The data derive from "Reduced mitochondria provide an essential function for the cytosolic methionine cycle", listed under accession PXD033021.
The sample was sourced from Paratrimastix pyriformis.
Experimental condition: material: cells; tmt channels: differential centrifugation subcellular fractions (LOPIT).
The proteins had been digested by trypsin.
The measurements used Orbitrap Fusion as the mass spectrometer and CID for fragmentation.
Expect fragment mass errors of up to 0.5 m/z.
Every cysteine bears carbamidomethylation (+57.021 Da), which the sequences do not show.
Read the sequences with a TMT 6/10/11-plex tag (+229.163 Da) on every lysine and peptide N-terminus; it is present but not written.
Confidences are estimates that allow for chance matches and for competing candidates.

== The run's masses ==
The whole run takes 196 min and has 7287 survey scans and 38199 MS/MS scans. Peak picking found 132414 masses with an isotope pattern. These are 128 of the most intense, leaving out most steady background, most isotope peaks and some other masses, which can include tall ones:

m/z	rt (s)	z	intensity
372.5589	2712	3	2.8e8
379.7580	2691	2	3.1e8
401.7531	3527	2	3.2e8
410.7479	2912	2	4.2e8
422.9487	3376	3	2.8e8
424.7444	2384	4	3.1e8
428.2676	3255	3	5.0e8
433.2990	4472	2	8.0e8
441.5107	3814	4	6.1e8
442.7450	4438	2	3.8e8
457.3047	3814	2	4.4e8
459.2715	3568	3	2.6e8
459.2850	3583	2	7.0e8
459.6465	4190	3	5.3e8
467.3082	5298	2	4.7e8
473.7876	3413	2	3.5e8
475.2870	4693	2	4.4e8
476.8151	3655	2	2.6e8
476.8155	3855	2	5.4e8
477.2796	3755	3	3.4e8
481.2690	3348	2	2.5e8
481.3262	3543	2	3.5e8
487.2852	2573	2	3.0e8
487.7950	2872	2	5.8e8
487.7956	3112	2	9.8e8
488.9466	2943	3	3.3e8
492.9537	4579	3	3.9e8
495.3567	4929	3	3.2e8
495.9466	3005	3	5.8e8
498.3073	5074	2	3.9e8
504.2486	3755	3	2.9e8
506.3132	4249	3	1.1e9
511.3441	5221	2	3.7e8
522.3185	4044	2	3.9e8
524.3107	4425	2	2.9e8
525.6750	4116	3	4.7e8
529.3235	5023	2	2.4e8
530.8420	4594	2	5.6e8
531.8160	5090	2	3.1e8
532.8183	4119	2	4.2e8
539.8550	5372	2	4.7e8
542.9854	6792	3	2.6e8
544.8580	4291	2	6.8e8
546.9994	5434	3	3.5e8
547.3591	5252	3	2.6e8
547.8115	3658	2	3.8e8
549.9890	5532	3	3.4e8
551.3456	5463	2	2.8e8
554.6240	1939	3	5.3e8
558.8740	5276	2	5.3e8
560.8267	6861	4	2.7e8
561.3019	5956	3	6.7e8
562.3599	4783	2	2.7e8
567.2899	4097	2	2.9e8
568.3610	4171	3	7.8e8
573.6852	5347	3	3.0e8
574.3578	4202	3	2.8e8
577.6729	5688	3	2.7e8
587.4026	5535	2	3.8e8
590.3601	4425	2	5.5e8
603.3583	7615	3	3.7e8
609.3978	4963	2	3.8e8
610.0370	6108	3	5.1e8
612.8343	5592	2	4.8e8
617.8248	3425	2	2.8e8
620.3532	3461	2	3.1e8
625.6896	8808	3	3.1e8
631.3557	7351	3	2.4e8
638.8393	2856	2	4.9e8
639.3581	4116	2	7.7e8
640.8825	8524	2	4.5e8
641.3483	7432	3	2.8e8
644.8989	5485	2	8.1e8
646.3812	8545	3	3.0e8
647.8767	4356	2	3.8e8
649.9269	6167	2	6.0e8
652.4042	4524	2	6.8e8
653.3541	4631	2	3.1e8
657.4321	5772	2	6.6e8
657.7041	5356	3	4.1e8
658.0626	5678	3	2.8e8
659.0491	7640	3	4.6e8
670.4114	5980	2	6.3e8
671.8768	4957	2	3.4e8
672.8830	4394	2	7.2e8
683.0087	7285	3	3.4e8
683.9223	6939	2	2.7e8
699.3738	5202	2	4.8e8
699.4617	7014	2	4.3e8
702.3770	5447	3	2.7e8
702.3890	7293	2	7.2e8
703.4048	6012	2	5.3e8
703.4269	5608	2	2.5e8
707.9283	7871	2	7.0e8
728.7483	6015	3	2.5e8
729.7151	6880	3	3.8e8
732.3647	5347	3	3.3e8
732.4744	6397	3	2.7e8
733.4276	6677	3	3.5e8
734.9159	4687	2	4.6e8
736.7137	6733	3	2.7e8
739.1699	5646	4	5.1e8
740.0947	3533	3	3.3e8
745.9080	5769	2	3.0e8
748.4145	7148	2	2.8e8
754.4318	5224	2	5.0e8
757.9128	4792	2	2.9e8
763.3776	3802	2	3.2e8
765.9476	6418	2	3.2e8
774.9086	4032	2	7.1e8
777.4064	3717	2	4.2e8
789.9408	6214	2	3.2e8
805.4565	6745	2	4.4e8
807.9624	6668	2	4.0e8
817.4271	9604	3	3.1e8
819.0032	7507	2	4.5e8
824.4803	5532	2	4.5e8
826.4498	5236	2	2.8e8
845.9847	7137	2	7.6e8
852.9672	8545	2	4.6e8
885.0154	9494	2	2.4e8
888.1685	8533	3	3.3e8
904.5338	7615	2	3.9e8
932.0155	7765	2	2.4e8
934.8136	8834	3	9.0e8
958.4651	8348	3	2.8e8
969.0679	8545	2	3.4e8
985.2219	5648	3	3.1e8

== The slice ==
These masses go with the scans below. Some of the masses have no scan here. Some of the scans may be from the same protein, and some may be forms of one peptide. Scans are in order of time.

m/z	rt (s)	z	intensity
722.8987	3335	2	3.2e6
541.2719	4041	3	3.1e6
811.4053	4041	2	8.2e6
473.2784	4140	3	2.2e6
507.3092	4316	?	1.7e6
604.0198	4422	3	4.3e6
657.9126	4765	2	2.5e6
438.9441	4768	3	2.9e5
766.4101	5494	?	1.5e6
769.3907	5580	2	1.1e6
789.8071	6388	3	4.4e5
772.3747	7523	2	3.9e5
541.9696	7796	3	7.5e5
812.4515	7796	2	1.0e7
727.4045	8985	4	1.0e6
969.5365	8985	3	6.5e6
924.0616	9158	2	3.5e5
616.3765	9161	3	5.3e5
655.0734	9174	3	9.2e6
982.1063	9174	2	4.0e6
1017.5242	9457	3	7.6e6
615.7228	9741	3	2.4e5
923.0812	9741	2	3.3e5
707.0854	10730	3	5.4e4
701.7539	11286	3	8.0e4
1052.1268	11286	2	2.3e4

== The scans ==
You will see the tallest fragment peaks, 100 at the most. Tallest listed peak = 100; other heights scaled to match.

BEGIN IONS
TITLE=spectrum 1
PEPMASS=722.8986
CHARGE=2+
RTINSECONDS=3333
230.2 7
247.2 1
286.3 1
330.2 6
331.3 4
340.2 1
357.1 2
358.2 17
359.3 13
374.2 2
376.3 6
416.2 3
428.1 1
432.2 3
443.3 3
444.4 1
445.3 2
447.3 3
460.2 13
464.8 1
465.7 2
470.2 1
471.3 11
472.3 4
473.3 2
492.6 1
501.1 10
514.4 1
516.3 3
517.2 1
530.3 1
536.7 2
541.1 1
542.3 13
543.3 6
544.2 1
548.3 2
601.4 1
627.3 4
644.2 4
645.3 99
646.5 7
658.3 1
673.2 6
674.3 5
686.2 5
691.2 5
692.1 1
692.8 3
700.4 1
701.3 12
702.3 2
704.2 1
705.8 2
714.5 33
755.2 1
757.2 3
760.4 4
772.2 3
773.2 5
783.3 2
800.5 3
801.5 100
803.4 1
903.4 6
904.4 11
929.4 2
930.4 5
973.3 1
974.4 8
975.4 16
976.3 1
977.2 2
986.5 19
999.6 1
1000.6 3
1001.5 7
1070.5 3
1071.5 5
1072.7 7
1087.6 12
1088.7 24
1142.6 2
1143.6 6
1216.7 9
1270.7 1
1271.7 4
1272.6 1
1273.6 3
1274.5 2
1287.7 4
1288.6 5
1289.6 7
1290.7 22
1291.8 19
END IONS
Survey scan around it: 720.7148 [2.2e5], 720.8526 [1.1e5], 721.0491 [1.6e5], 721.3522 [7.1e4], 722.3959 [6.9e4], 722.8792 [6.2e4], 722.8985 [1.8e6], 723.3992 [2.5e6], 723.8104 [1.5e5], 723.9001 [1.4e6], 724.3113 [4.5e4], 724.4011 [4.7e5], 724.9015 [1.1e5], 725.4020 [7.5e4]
Fragment assignments: 801.5: b5, 645.3: a4, 358.2: b1, 542.3: b3, 1087.6: y10, 471.3: b2, 974.4: y9, 330.2: a1, 903.4: y8, 1071.5: b8, 627.3: y6-17, 472.3: b2 13C, 1070.5: y10-17, 1000.6: b7, 443.3: a2, 516.3: y5, 929.4: b6, 445.3: y4, 1142.6: b9, 357.1: y3-17
Likeliest peptide: QLAMQQAAAQR, very high, 99%

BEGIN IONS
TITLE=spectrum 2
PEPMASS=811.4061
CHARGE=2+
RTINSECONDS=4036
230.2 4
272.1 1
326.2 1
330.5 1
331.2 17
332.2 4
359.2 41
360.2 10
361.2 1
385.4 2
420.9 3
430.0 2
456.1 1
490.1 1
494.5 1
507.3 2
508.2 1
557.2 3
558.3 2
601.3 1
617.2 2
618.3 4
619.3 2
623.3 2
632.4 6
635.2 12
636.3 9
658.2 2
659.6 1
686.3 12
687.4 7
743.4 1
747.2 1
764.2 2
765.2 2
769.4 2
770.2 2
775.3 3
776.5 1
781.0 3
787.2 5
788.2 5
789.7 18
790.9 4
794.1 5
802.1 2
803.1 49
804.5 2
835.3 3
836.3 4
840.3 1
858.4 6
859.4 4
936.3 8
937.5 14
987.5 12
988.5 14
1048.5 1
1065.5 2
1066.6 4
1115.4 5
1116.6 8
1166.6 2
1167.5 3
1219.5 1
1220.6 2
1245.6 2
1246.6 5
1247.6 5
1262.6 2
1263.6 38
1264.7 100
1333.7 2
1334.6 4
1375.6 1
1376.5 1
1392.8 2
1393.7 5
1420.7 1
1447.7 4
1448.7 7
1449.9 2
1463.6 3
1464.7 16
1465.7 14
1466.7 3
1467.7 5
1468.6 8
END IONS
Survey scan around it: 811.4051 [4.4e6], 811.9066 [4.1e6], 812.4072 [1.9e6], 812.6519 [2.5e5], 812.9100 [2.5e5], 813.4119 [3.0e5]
Fragment assignments: 359.2: b1, 1263.6: y11, 331.2: a1, 635.2: y5, 686.3: b4, 987.5: b7, 936.3: y8, 687.4: b4 13C, 858.4: b6, 632.4: y11^2, 1246.6: y11-17, 1115.4: b8, 1447.7: b11, 859.4: b6 13C, 618.3: y5-17, 835.3: y7, 557.2: b3, 507.3: y4, 1262.6: b9, 1065.5: y9
Likeliest peptide: EPTETAEQFANR, very high, 99%

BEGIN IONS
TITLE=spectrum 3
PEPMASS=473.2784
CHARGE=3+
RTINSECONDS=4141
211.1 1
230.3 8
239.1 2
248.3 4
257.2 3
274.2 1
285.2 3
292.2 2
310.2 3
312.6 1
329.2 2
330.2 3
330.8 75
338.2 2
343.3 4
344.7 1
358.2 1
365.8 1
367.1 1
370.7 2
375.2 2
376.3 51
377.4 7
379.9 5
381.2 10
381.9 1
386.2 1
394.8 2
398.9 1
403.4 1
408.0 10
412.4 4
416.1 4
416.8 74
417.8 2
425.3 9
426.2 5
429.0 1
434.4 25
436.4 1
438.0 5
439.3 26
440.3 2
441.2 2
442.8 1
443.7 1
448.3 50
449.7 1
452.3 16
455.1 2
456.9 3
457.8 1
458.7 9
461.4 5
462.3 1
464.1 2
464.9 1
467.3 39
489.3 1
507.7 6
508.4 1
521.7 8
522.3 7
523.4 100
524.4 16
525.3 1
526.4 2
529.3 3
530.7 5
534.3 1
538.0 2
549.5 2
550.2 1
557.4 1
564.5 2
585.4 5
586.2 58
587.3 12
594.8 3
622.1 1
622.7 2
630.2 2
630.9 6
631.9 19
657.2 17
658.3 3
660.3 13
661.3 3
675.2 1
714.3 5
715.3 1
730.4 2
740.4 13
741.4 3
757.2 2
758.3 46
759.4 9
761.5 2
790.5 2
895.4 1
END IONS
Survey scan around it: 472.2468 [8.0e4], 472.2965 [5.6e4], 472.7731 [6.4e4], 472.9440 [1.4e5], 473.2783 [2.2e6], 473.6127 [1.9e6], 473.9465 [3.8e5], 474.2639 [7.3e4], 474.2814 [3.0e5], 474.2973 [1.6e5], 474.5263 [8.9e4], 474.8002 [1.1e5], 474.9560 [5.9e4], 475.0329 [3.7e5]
Fragment assignments: 523.4: y2, 330.8: y3^2, 416.8: y5^2, 586.2: b3, 376.3: y1, 448.3: b6^2, 758.3: b5, 467.3: prec-18^3, 439.3: b6-18^2, 657.2: b4, 524.4: y2 13C, 660.3: y3, 740.4: b5-18, 587.3: b3 13C, 381.2: y4^2, 759.4: b5 13C, 521.7: b7^2, 377.4: y1 13C, 343.3: b1, 658.3: b4 13C, 661.3: y3 13C, 741.4: b5-18 13C
Likeliest peptide: LQDATHFK, very high, 99%

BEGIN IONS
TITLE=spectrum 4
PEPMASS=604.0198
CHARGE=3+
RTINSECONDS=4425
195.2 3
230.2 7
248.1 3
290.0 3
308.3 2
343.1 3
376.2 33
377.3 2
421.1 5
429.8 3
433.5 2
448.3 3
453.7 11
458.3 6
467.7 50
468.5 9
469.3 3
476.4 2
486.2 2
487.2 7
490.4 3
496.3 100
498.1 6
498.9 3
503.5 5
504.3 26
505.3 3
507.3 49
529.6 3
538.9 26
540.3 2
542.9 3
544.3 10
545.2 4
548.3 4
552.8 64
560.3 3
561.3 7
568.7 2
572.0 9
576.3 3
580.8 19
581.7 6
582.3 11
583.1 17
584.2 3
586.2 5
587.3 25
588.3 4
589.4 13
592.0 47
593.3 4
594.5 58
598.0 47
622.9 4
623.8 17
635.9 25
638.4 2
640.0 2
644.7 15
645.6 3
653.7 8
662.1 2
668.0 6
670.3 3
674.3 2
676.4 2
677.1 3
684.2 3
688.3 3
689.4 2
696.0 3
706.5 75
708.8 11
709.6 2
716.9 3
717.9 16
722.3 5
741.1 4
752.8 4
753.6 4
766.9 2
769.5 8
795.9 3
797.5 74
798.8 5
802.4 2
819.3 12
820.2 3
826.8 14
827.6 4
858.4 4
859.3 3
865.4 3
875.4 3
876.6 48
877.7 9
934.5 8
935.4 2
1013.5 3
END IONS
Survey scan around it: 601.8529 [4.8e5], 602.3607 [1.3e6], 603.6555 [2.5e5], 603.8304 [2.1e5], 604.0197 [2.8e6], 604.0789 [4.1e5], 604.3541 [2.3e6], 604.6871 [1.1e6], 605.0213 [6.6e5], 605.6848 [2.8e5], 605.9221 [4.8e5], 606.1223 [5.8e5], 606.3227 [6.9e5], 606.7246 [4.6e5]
Fragment assignments: 496.3: b7^2, 706.5: y4, 797.5: b5, 552.8: b8^2, 594.5: b9-18^2, 467.7: b6^2, 507.3: y7^2, 876.6: y6, 598.0: prec-18^3, 376.2: y1, 504.3: y2, 587.3: b3, 717.9: b11^2, 644.7: b10-18^2, 708.8: b11-18^2, 544.3: b8-18^2 or b8-17^2, 877.7: y6 13C, 934.5: b6, 653.7: b10^2, 458.3: b2, 505.3: y2 13C, 1013.5: y7, 377.3: y1 13C, 935.4: b6 13C
Likeliest peptide: VEEPIHGLTTQK, very high, 99%

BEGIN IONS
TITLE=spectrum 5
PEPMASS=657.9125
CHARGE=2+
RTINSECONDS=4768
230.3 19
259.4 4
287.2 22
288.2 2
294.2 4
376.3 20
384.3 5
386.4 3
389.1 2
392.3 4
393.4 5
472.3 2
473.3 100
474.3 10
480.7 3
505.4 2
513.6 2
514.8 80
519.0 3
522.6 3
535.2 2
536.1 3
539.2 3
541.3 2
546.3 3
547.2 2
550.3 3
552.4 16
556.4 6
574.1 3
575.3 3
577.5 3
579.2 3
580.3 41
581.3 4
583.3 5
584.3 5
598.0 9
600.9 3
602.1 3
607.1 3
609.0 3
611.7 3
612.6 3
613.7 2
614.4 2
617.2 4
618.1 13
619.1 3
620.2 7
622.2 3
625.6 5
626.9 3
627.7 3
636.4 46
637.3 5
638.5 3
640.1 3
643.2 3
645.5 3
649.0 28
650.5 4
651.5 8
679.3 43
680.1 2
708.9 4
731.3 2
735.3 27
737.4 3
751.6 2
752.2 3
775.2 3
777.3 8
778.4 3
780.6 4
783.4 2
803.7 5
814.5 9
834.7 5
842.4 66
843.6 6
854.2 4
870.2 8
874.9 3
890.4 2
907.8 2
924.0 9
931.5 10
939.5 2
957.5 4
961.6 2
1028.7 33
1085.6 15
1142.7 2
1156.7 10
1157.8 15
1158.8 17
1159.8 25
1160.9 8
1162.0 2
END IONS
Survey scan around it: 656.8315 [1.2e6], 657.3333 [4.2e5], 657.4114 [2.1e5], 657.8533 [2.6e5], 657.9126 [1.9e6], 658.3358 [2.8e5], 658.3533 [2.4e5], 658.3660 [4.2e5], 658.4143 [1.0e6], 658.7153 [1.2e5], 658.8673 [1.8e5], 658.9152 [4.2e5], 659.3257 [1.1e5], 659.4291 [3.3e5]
Fragment assignments: 473.3: y2, 514.8: y7^2, 842.4: b6, 636.4: y3, 679.3: b5, 580.3: b4, 1028.7: y7, 649.0: prec-18^2, 735.3: y4, 287.2: b1, 376.3: y1, 931.5: y6, 474.3: y2 13C, 814.5: a6, 637.3: y3 13C, 384.3: b2, 581.3: b4 13C, 939.5: b7
Likeliest peptide: GPPVVYPK, very high, 99%

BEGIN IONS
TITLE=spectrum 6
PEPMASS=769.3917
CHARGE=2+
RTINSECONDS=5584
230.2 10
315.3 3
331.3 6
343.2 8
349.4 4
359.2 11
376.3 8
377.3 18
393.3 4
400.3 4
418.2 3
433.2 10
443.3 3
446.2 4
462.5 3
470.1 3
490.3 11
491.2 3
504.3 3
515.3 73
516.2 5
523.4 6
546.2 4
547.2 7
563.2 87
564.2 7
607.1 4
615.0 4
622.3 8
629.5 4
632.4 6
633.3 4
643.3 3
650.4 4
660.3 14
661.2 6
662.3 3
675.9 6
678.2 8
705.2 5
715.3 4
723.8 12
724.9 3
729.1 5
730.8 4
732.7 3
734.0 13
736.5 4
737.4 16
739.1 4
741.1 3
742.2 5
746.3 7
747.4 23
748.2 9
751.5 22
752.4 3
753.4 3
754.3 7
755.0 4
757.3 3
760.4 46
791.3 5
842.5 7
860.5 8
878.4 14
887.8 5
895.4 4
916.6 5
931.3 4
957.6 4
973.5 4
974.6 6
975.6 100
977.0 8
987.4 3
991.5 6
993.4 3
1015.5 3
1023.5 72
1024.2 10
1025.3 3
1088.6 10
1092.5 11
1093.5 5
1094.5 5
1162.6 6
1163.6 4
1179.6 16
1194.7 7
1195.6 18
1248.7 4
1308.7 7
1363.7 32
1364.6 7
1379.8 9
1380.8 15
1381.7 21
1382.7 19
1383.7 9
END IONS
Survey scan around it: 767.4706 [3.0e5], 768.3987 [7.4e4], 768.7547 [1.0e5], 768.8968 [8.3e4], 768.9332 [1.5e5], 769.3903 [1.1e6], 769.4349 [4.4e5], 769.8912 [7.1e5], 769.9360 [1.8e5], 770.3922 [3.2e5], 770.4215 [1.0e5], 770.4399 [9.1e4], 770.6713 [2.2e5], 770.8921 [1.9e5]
Fragment assignments: 975.6: b7, 563.2: y4, 760.4: prec-18^2, 1363.7: b10, 747.4: b5, 1179.6: y10, 878.4: y7, 660.3: b4, 1092.5: y9, 359.2: b1, 1088.6: b8, 433.2: y3-17, 678.2: y5, 860.5: b6, 547.2: b3, 564.2: y4 13C, 842.5: b6-18, 1364.6: b10 13C, 632.4: a4, 1162.6: y10-17, 331.3: a1, 991.5: y8, 791.3: y6, 1093.5: y9 13C, 1248.7: b9, 957.6: b7-18, 546.2: y4-17, 446.2: b2, 973.5: y8-18, 1163.6: y10-17 13C, 418.2: a2
Likeliest peptide: ESTLSLDLCDR, very high, 99%

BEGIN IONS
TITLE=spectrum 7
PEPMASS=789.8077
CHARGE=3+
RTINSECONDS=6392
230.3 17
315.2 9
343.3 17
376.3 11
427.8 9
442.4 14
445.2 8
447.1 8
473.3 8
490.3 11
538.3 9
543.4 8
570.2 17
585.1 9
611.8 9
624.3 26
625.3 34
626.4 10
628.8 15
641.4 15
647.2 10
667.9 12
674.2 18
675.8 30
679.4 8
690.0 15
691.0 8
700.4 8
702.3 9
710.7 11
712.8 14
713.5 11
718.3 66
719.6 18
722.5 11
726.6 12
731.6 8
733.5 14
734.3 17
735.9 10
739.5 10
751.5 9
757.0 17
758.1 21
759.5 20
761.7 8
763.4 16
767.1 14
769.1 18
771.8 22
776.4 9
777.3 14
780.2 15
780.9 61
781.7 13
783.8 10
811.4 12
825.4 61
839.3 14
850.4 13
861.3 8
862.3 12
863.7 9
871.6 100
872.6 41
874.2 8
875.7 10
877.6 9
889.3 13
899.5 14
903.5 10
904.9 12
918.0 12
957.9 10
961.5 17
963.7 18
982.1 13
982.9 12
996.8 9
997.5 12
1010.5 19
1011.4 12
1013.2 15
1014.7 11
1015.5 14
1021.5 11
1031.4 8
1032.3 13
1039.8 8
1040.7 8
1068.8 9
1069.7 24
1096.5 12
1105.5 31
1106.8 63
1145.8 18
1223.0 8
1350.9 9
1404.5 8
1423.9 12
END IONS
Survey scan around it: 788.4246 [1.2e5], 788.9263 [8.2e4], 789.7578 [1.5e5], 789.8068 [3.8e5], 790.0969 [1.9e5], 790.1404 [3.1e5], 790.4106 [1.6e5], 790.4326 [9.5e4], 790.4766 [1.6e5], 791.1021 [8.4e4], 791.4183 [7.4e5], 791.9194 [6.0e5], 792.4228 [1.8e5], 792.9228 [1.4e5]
Fragment assignments: 871.6: b6-18, 718.3: y5, 825.4: b11^2, 872.6: b6-18 13C, 675.8: y9^2 or y15^3, 963.7: y14^2, 343.3: b1, 641.4: b4, 1013.2: y15^2, 899.5: y13^2, 442.4: b2, 376.3: y1, 647.2: y8^2 or b10^2, 996.8: b15^2, 538.3: y6^2 or b8^2, 1350.9: y9, 315.2: a1, 447.1: y2, 874.2: b12^2, 700.4: y5-18, 1223.0: y7
Likeliest peptide: LVQAFTQGAFKPSSAK, very high, 99%

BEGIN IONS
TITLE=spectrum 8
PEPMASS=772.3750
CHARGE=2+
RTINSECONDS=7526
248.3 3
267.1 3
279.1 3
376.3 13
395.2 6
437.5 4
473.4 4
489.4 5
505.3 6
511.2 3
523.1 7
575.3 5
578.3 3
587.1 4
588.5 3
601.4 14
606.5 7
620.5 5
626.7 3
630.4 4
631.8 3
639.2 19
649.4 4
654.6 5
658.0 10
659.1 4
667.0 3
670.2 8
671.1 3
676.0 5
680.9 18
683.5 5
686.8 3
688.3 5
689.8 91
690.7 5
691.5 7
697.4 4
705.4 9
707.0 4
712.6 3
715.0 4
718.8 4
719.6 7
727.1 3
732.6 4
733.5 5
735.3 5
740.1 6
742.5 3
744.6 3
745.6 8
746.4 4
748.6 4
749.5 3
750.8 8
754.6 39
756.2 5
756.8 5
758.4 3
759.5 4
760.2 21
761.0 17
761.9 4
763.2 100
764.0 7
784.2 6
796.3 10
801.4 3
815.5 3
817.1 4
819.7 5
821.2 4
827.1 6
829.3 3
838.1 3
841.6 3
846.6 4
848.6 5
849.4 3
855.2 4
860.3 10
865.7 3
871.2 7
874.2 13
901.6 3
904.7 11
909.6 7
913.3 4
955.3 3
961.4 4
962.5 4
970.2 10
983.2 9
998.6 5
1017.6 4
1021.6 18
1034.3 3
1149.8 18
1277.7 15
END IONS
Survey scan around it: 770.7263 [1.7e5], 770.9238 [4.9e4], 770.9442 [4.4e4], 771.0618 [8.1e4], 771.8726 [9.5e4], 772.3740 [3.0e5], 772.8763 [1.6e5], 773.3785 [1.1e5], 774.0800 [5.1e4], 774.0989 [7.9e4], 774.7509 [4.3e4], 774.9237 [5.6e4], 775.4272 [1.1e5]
Fragment assignments: 763.2: prec-18^2, 689.8: b4, 1021.6: b7, 1149.8: b8, 1277.7: b9, 874.2: b6, 670.2: y5, 395.2: y3, 505.3: y4-18, 690.7: b4 13C, 671.1: y5 13C, 742.5: b5-18, 267.1: y2
Likeliest peptide: ACDLANFQQTF, very high, 99%

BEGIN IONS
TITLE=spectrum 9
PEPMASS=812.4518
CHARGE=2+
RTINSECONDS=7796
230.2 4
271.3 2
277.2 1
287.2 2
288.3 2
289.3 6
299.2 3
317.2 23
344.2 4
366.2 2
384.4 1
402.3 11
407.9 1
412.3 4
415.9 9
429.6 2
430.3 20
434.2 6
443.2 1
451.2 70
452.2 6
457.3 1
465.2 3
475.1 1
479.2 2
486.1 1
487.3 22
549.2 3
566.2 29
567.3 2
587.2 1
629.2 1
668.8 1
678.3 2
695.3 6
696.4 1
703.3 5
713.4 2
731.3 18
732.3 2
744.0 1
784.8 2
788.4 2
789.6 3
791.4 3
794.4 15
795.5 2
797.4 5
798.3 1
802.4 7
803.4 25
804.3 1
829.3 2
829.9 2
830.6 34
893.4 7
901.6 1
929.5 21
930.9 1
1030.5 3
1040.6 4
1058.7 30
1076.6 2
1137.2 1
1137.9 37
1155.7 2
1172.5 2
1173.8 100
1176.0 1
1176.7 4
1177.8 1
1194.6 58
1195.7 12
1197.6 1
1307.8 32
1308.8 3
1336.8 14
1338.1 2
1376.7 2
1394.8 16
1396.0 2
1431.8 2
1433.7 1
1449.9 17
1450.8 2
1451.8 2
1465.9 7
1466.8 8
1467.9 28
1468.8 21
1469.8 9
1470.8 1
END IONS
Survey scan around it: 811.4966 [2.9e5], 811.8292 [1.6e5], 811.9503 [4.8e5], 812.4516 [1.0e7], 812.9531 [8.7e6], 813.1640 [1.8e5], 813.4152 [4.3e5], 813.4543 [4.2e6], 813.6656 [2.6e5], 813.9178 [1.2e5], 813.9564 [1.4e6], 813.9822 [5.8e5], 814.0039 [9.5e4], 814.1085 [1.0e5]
Fragment assignments: 1173.8: b9, 451.2: y3, 1194.6: y10, 1137.9: y9, 830.6: b6, 1307.8: y11, 1058.7: b8, 566.2: y4, 803.4: prec-18^2, 317.2: b1, 487.3: b3, 929.5: b7, 430.3: b2, 731.3: b5, 1449.9: b11, 794.4: y6, 1336.8: b10, 1195.7: y10 13C, 402.3: a2, 893.4: y7, 802.4: a6, 695.3: y5, 434.2: y3-17, 289.3: a1, 452.2: y3 13C, 703.3: a5, 1176.7: y10-18, 412.3: b2-18, 549.2: y4-17, 271.3: y2-17, 567.3: y4 13C, 732.3: b5 13C, 795.5: y6 13C, 1450.8: b11 13C, 1177.8: y10-18 13C, 696.4: y5 13C
Likeliest peptide: SIGPFVVEDYIR, very high, 99%

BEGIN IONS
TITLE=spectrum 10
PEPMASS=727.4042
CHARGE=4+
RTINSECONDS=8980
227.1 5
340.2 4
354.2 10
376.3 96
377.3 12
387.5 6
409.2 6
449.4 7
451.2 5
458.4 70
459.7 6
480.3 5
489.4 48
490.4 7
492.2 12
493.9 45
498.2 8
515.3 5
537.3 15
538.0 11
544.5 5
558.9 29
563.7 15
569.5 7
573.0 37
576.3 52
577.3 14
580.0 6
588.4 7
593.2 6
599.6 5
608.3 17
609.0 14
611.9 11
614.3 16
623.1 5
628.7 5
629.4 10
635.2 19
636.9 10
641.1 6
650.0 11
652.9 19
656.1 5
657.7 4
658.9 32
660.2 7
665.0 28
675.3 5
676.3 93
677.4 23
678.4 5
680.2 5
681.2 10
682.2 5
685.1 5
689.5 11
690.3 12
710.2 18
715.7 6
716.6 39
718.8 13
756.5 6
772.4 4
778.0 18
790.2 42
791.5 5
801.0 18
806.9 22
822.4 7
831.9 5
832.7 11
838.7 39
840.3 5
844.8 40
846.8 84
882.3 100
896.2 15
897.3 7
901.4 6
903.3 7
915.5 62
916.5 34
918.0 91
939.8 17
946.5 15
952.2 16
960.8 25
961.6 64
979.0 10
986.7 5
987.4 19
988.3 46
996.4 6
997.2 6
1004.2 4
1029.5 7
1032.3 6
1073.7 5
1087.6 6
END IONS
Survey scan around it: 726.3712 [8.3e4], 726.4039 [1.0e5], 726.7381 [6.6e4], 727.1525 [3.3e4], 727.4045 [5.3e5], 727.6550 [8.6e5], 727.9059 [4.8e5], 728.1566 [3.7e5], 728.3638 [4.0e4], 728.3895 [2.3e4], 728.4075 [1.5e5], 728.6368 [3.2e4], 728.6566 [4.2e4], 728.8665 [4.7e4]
Fragment assignments: 882.3: b15^2, 376.3: y1, 676.3: b4, 918.0: b16^2, 846.8: b14^2, 458.4: y6^2, 915.5: y6, 576.3: y3, 489.4: y2, 493.9: y7^2, 790.2: b13^2, 716.6: b12^2, 573.0: y9^2, 916.5: y6 13C, 665.0: y11^2, 677.4: b4 13C, 987.4: b18-18^2, 608.3: y10^2, 939.8: y16^2, 952.2: b17-18^2, 896.2: y15^2, 537.3: y8^2, 577.3: y3 13C, 377.3: y1 13C, 689.5: y4, 490.4: y2 13C, 1029.5: b8, 901.4: b7, 1073.7: y8, 986.7: y7
Likeliest peptide: LGYIPAGQSEDAFIAASAPELSLK, very high, 99%

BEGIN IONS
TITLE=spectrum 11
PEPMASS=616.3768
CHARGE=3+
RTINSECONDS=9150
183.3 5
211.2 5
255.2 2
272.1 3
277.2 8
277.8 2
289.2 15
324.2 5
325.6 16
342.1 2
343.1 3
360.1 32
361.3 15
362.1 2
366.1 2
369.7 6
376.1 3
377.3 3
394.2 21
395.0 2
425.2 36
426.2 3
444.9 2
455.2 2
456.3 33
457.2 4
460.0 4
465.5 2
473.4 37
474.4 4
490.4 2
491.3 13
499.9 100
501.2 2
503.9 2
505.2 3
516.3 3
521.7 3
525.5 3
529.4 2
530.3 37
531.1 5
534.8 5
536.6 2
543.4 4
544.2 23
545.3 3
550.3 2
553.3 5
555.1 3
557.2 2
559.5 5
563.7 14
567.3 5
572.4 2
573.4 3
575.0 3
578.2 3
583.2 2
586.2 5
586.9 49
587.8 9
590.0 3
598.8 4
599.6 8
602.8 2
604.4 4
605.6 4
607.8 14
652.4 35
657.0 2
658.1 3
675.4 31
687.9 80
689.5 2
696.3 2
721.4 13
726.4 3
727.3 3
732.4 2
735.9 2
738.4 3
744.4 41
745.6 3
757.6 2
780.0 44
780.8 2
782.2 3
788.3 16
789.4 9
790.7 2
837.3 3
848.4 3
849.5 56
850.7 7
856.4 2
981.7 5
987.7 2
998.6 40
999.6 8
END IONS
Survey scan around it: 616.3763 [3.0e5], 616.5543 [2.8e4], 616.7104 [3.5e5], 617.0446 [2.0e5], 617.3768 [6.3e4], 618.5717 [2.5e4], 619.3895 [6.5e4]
Fragment assignments: 499.9: y9^2, 687.9: b11^2, 849.5: b6, 586.9: b9^2, 780.0: b13^2, 744.4: b12^2, 998.6: y9, 530.3: b8^2, 473.4: y4, 652.4: b10^2, 456.3: b2, 360.1: y3, 675.4: y6, 544.2: y5, 788.3: y7, 289.2: y2, 563.7: y10^2, 721.4: b5, 491.3: y9-17^2 or y9-18^2, 789.4: y7 13C, 999.6: y9 13C, 850.7: b6 13C, 553.3: b3, 474.4: y4 13C, 457.2: b2 13C, 545.3: y5 13C
Likeliest peptide: LIPPAQPILMALANR, very high, 99%

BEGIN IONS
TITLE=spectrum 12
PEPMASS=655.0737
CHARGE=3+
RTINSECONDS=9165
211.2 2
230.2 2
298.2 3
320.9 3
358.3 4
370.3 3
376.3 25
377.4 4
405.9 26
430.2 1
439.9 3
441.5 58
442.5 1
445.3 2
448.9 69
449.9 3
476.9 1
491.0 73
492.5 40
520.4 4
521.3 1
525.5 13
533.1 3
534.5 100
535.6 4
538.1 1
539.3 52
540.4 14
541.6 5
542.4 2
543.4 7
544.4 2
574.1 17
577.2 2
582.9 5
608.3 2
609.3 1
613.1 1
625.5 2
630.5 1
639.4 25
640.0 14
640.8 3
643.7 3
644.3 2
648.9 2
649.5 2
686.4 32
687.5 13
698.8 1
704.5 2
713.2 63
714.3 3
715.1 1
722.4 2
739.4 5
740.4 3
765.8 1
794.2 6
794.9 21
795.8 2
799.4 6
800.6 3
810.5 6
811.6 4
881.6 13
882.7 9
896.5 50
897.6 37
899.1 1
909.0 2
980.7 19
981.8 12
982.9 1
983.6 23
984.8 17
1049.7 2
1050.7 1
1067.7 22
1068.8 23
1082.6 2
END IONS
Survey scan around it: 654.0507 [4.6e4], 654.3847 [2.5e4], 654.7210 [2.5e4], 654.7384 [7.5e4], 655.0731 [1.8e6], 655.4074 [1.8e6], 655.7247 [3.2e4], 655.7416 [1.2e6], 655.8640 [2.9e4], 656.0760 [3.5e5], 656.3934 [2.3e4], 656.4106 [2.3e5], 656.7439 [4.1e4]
Fragment assignments: 534.5: b9^2, 491.0: b8^2, 448.9: y5^2, 713.2: b12^2, 441.5: b7^2, 539.3: y2, 896.5: y5, 492.5: y6^2, 686.4: y3, 405.9: b6^2, 376.3: y1, 639.4: b11^2, 983.6: y6, 1067.7: b9, 794.9: b13^2, 980.7: b8, 574.1: b10-18^2, 540.4: y2 13C, 525.5: b9-18^2, 881.6: b7, 687.5: y3 13C, 981.8: b8 13C, 882.7: b7 13C, 543.4: b3, 799.4: y4, 810.5: b6, 739.4: b5, 582.9: b10^2, 358.3: y1-18, 811.6: b6 13C, 377.4: y1 13C, 800.6: y4 13C, 740.4: b5 13C, 1049.7: b9-18, 544.4: b3 13C, 1082.6: y7, 1050.7: b9-18 13C
Likeliest peptide: SLLPVAAVSPLFYK, very high, 99%

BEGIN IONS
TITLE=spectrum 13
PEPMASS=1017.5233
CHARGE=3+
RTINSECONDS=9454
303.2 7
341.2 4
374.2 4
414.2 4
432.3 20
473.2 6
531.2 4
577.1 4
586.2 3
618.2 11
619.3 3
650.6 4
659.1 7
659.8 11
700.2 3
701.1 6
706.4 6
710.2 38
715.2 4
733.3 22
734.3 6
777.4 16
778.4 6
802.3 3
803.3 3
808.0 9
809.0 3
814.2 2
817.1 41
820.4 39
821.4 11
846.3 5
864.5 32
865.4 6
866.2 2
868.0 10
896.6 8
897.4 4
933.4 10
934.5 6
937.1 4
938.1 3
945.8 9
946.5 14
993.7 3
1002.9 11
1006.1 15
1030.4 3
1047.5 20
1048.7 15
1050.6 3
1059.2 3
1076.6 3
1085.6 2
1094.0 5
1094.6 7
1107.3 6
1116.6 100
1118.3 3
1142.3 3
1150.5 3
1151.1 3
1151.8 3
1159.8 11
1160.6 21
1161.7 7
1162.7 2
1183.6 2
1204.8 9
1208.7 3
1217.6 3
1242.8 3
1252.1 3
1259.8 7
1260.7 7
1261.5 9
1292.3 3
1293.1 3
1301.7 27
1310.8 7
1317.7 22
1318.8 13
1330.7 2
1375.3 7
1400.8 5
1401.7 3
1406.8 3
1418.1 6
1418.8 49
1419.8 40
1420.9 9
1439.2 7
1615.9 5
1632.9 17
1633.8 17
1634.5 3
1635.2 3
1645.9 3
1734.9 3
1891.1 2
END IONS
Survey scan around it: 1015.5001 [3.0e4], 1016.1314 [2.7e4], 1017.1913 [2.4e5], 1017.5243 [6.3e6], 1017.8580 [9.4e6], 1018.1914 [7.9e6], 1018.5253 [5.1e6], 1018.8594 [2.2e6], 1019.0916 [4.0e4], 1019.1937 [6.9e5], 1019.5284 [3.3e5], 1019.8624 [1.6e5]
Fragment assignments: 1418.8: b11, 817.1: y14^2, 1419.8: b11 13C, 820.4: y7, 710.2: b11^2, 864.5: b6, 733.3: y6, 1317.7: b10, 1160.6: y10, 1047.5: y9, 432.3: y3, 1633.8: y14 13C, 1632.9: y14, 777.4: b5, 1048.7: y9 13C, 1318.8: b10 13C, 1159.8: b19^2, 618.2: y5, 1002.9: b16^2, 821.4: y7 13C, 933.4: y8, 1204.8: b9, 808.0: y14-18^2, 945.8: b15^2, 896.6: b14^2, 1161.7: y10 13C, 1260.7: b21^2, 1259.8: y11, 303.2: y2, 734.3: y6 13C, 934.5: y8 13C, 706.4: b4, 778.4: b5 13C, 865.4: b6 13C, 1094.0: y19^2, 531.2: y4, 1406.8: y12, 1076.6: b8, 619.3: y5 13C, 1050.6: b17-18^2, 1891.1: b15
Likeliest peptide: AIYEASPDQLTPEFVLNLSDSVEQR, very high, 99%

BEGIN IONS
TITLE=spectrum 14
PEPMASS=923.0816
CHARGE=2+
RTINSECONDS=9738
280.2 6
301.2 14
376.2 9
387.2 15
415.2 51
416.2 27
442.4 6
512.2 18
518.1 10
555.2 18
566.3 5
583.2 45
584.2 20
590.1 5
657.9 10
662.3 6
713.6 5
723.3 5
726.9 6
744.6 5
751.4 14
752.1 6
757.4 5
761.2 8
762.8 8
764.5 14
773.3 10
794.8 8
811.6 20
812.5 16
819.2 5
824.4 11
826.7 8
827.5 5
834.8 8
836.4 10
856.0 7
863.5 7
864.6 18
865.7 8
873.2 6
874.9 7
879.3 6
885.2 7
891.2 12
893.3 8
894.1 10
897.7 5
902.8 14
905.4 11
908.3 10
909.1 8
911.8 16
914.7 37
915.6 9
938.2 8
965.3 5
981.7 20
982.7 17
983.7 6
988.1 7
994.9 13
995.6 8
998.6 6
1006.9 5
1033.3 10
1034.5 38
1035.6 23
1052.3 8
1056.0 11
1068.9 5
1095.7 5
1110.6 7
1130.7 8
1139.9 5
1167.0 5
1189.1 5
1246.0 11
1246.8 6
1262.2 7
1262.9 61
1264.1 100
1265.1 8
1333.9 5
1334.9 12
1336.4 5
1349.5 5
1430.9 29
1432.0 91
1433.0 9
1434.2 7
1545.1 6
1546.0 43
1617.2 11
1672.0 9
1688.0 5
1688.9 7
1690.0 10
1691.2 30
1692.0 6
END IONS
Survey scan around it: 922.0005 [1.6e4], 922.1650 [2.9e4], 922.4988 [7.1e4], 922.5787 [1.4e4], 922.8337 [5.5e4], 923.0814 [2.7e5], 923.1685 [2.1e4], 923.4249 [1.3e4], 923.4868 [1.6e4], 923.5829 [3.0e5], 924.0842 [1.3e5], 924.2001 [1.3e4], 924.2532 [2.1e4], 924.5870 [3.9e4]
Fragment assignments: 1262.9: y12, 415.2: b2, 583.2: b4, 1034.5: b9, 1430.9: y14, 1035.6: b9 13C, 981.7: y9, 584.2: b4 13C, 811.6: y7, 864.6: b7, 555.2: a4, 512.2: b3, 387.2: a2, 301.2: b1, 751.4: b6, 773.3: y15^2, 836.4: a7, 865.7: b7 13C, 662.3: b5-18, 1545.1: y15, 566.3: b4-17, 1333.9: y13
Likeliest peptide: ANPAPALGLPLSLLLR, high, 85%

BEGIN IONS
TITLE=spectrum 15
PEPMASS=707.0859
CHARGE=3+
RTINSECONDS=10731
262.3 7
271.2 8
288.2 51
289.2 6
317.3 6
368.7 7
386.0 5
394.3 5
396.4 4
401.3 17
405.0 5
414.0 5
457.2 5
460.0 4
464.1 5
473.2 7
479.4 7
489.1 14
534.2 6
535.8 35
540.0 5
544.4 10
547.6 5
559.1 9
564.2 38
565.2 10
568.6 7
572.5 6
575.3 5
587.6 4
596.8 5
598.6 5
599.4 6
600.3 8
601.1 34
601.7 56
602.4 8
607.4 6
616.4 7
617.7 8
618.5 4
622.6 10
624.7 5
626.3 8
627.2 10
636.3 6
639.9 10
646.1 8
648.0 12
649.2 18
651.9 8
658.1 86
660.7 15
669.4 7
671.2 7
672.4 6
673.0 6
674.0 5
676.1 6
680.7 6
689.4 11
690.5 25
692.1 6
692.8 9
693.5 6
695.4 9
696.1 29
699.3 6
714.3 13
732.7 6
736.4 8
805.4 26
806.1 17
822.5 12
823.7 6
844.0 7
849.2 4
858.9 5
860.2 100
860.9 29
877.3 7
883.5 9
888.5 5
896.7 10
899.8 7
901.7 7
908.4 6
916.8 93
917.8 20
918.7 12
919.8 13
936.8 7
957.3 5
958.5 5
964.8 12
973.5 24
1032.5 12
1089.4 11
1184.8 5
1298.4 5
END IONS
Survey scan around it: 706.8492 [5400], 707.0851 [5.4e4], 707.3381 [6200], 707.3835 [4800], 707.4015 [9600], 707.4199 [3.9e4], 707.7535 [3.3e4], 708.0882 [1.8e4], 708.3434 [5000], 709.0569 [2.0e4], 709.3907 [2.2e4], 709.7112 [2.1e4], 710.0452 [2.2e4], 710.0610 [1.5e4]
Fragment assignments: 860.2: b13^2, 916.8: b14^2, 658.1: b10^2, 601.7: b9^2, 288.2: y2, 564.2: y4, 535.8: b8-18^2, 805.4: y6, 973.5: b15^2, 401.3: y3, 714.3: b11^2, 565.2: y4 13C, 736.4: y12^2
Likeliest peptide: TM[Oxidation]AVPETLLLLQYLIR, high, 90%

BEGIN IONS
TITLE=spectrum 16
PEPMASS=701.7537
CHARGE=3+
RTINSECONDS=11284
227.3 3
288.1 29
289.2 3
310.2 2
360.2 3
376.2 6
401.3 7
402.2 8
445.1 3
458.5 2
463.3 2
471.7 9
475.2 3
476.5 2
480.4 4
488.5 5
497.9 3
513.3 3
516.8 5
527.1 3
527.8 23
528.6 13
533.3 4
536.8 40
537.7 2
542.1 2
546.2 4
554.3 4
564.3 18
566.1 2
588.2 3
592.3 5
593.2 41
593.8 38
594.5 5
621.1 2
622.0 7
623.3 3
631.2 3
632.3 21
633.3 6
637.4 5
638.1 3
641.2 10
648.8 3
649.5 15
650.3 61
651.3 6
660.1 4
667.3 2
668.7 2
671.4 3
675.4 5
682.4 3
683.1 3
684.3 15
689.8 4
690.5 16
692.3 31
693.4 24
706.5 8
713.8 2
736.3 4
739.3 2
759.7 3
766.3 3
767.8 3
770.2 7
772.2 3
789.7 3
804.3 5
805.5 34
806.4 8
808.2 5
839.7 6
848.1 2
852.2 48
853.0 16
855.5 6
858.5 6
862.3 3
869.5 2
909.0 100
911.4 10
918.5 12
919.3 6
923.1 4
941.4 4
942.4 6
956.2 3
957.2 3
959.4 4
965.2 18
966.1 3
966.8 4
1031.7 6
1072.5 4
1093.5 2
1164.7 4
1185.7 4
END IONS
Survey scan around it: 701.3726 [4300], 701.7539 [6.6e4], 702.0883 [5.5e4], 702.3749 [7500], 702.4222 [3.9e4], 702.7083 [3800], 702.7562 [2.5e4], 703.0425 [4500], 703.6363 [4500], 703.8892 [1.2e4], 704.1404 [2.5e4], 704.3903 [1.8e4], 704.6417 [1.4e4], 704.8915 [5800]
Against scan 15, the neutral mass is about 16.00 Da lighter. Shared peaks include that scan's y2, y3, y4, y6 and y12^2. Moved by the same mass, divided by the ion's charge: scan 15's b10^2 to 650.3, b11^2 to 706.5, b13^2 to 852.2, b14^2 to 909.0, b15^2 to 965.2.
Fragment assignments: 909.0: b14^2, 650.3: b10^2, 852.2: b13^2, 593.2: b9^2, 536.8: b8^2, 805.5: y6, 692.3: y5, 288.1: y2, 527.8: b8-18^2, 632.3: b4, 564.3: y4, 965.2: b15^2, 918.5: y7, 706.5: b11^2, 806.4: y6 13C, 401.3: y3, 858.5: b6, 633.3: b4 13C, 919.3: y7 13C, 1031.7: y8, 736.3: y12^2, 1072.5: b8, 533.3: b3, 546.2: y4-18, 1185.7: b9, 959.4: b7, 623.3: y10^2
Likeliest peptide: TMAVPETLLLLQYLIR, very high, 99%

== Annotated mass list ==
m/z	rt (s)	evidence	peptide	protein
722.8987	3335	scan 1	QLAMQQAAAQR	Nucleolar protein 11 C-terminal domain-containing protein (A0ABQ8UBL1)
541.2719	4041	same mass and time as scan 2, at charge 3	EPTETAEQFANR	Ancient ubiquitous protein 1 (A0ABQ8U8M9)
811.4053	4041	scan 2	EPTETAEQFANR	Ancient ubiquitous protein 1 (A0ABQ8U8M9)
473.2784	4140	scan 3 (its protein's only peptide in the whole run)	LQDATHFK	Vacuolar protein sorting-associated protein 4A (A0ABQ8UQ55) (rests on one peptide)
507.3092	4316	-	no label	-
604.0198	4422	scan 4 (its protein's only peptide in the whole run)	VEEPIHGLTTQK	Flagellar associated protein (A0ABQ8U541) (rests on one peptide)
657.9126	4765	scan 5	GPPVVYPK	ZZ-type domain-containing protein (A0ABQ8UQT6)
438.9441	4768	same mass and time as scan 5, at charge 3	GPPVVYPK	ZZ-type domain-containing protein (A0ABQ8UQT6)
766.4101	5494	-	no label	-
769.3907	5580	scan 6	ESTLSLDLCDR	Oligoendopeptidase f (A0ABQ8UMJ6)
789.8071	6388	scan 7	LVQAFTQGAFKPSSAK	ZZ-type domain-containing protein (A0ABQ8UQT6)
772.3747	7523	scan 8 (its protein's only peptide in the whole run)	ACDLANFQQTF	Clathrin light chain (A0ABQ8UPM2) (rests on one peptide)
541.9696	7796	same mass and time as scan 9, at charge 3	SIGPFVVEDYIR	Oligoendopeptidase f (A0ABQ8UMJ6)
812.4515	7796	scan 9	SIGPFVVEDYIR	Oligoendopeptidase f (A0ABQ8UMJ6)
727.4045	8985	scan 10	LGYIPAGQSEDAFIAASAPELSLK	Oligoendopeptidase f (A0ABQ8UMJ6)
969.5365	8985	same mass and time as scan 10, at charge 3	LGYIPAGQSEDAFIAASAPELSLK	Oligoendopeptidase f (A0ABQ8UMJ6)
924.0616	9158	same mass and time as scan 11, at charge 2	LIPPAQPILMALANR	Nucleolar protein 11 C-terminal domain-containing protein (A0ABQ8UBL1)
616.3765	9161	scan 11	LIPPAQPILMALANR	Nucleolar protein 11 C-terminal domain-containing protein (A0ABQ8UBL1)
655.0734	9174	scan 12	SLLPVAAVSPLFYK	Ancient ubiquitous protein 1 (A0ABQ8U8M9)
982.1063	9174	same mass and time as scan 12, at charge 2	SLLPVAAVSPLFYK	Ancient ubiquitous protein 1 (A0ABQ8U8M9)
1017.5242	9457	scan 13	AIYEASPDQLTPEFVLNLSDSVEQR	Oligoendopeptidase f (A0ABQ8UMJ6)
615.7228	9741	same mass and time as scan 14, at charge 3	ANPAPALGLPLSLLLR	Oligoendopeptidase f (A0ABQ8UMJ6)
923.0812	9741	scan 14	ANPAPALGLPLSLLLR	Oligoendopeptidase f (A0ABQ8UMJ6)
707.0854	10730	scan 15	TM[Oxidation]AVPETLLLLQYLIR	Nucleolar protein 11 C-terminal domain-containing protein (A0ABQ8UBL1)
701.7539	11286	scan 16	TMAVPETLLLLQYLIR	Nucleolar protein 11 C-terminal domain-containing protein (A0ABQ8UBL1)
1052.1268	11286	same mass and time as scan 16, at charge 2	TMAVPETLLLLQYLIR	Nucleolar protein 11 C-terminal domain-containing protein (A0ABQ8UBL1)

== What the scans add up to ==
- Scans 1, 11, 15 and 16: 3 peptides of Nucleolar protein 11 C-terminal domain-containing protein (PAPYR_7972, A0ABQ8UBL1). These scans cover residues 71-85, 209-224 and 303-313 of its 367 residues.
- Scans 2 and 12: 2 peptides of Ancient ubiquitous protein 1 (PAPYR_10514, A0ABQ8U8M9). These scans cover residues 117-130 and 251-262 of its 350 residues.
- Scans 5 and 7: 2 peptides of ZZ-type domain-containing protein (PAPYR_4096, A0ABQ8UQT6). These scans cover residues 75-90 and 240-247 of its 734 residues.
- Scans 6, 9, 10, 13 and 14: 5 peptides of Oligoendopeptidase f (PAPYR_5209, A0ABQ8UMJ6). These scans cover residues 120-143, 162-173, 280-290, 521-545 and 658-673 of its 716 residues.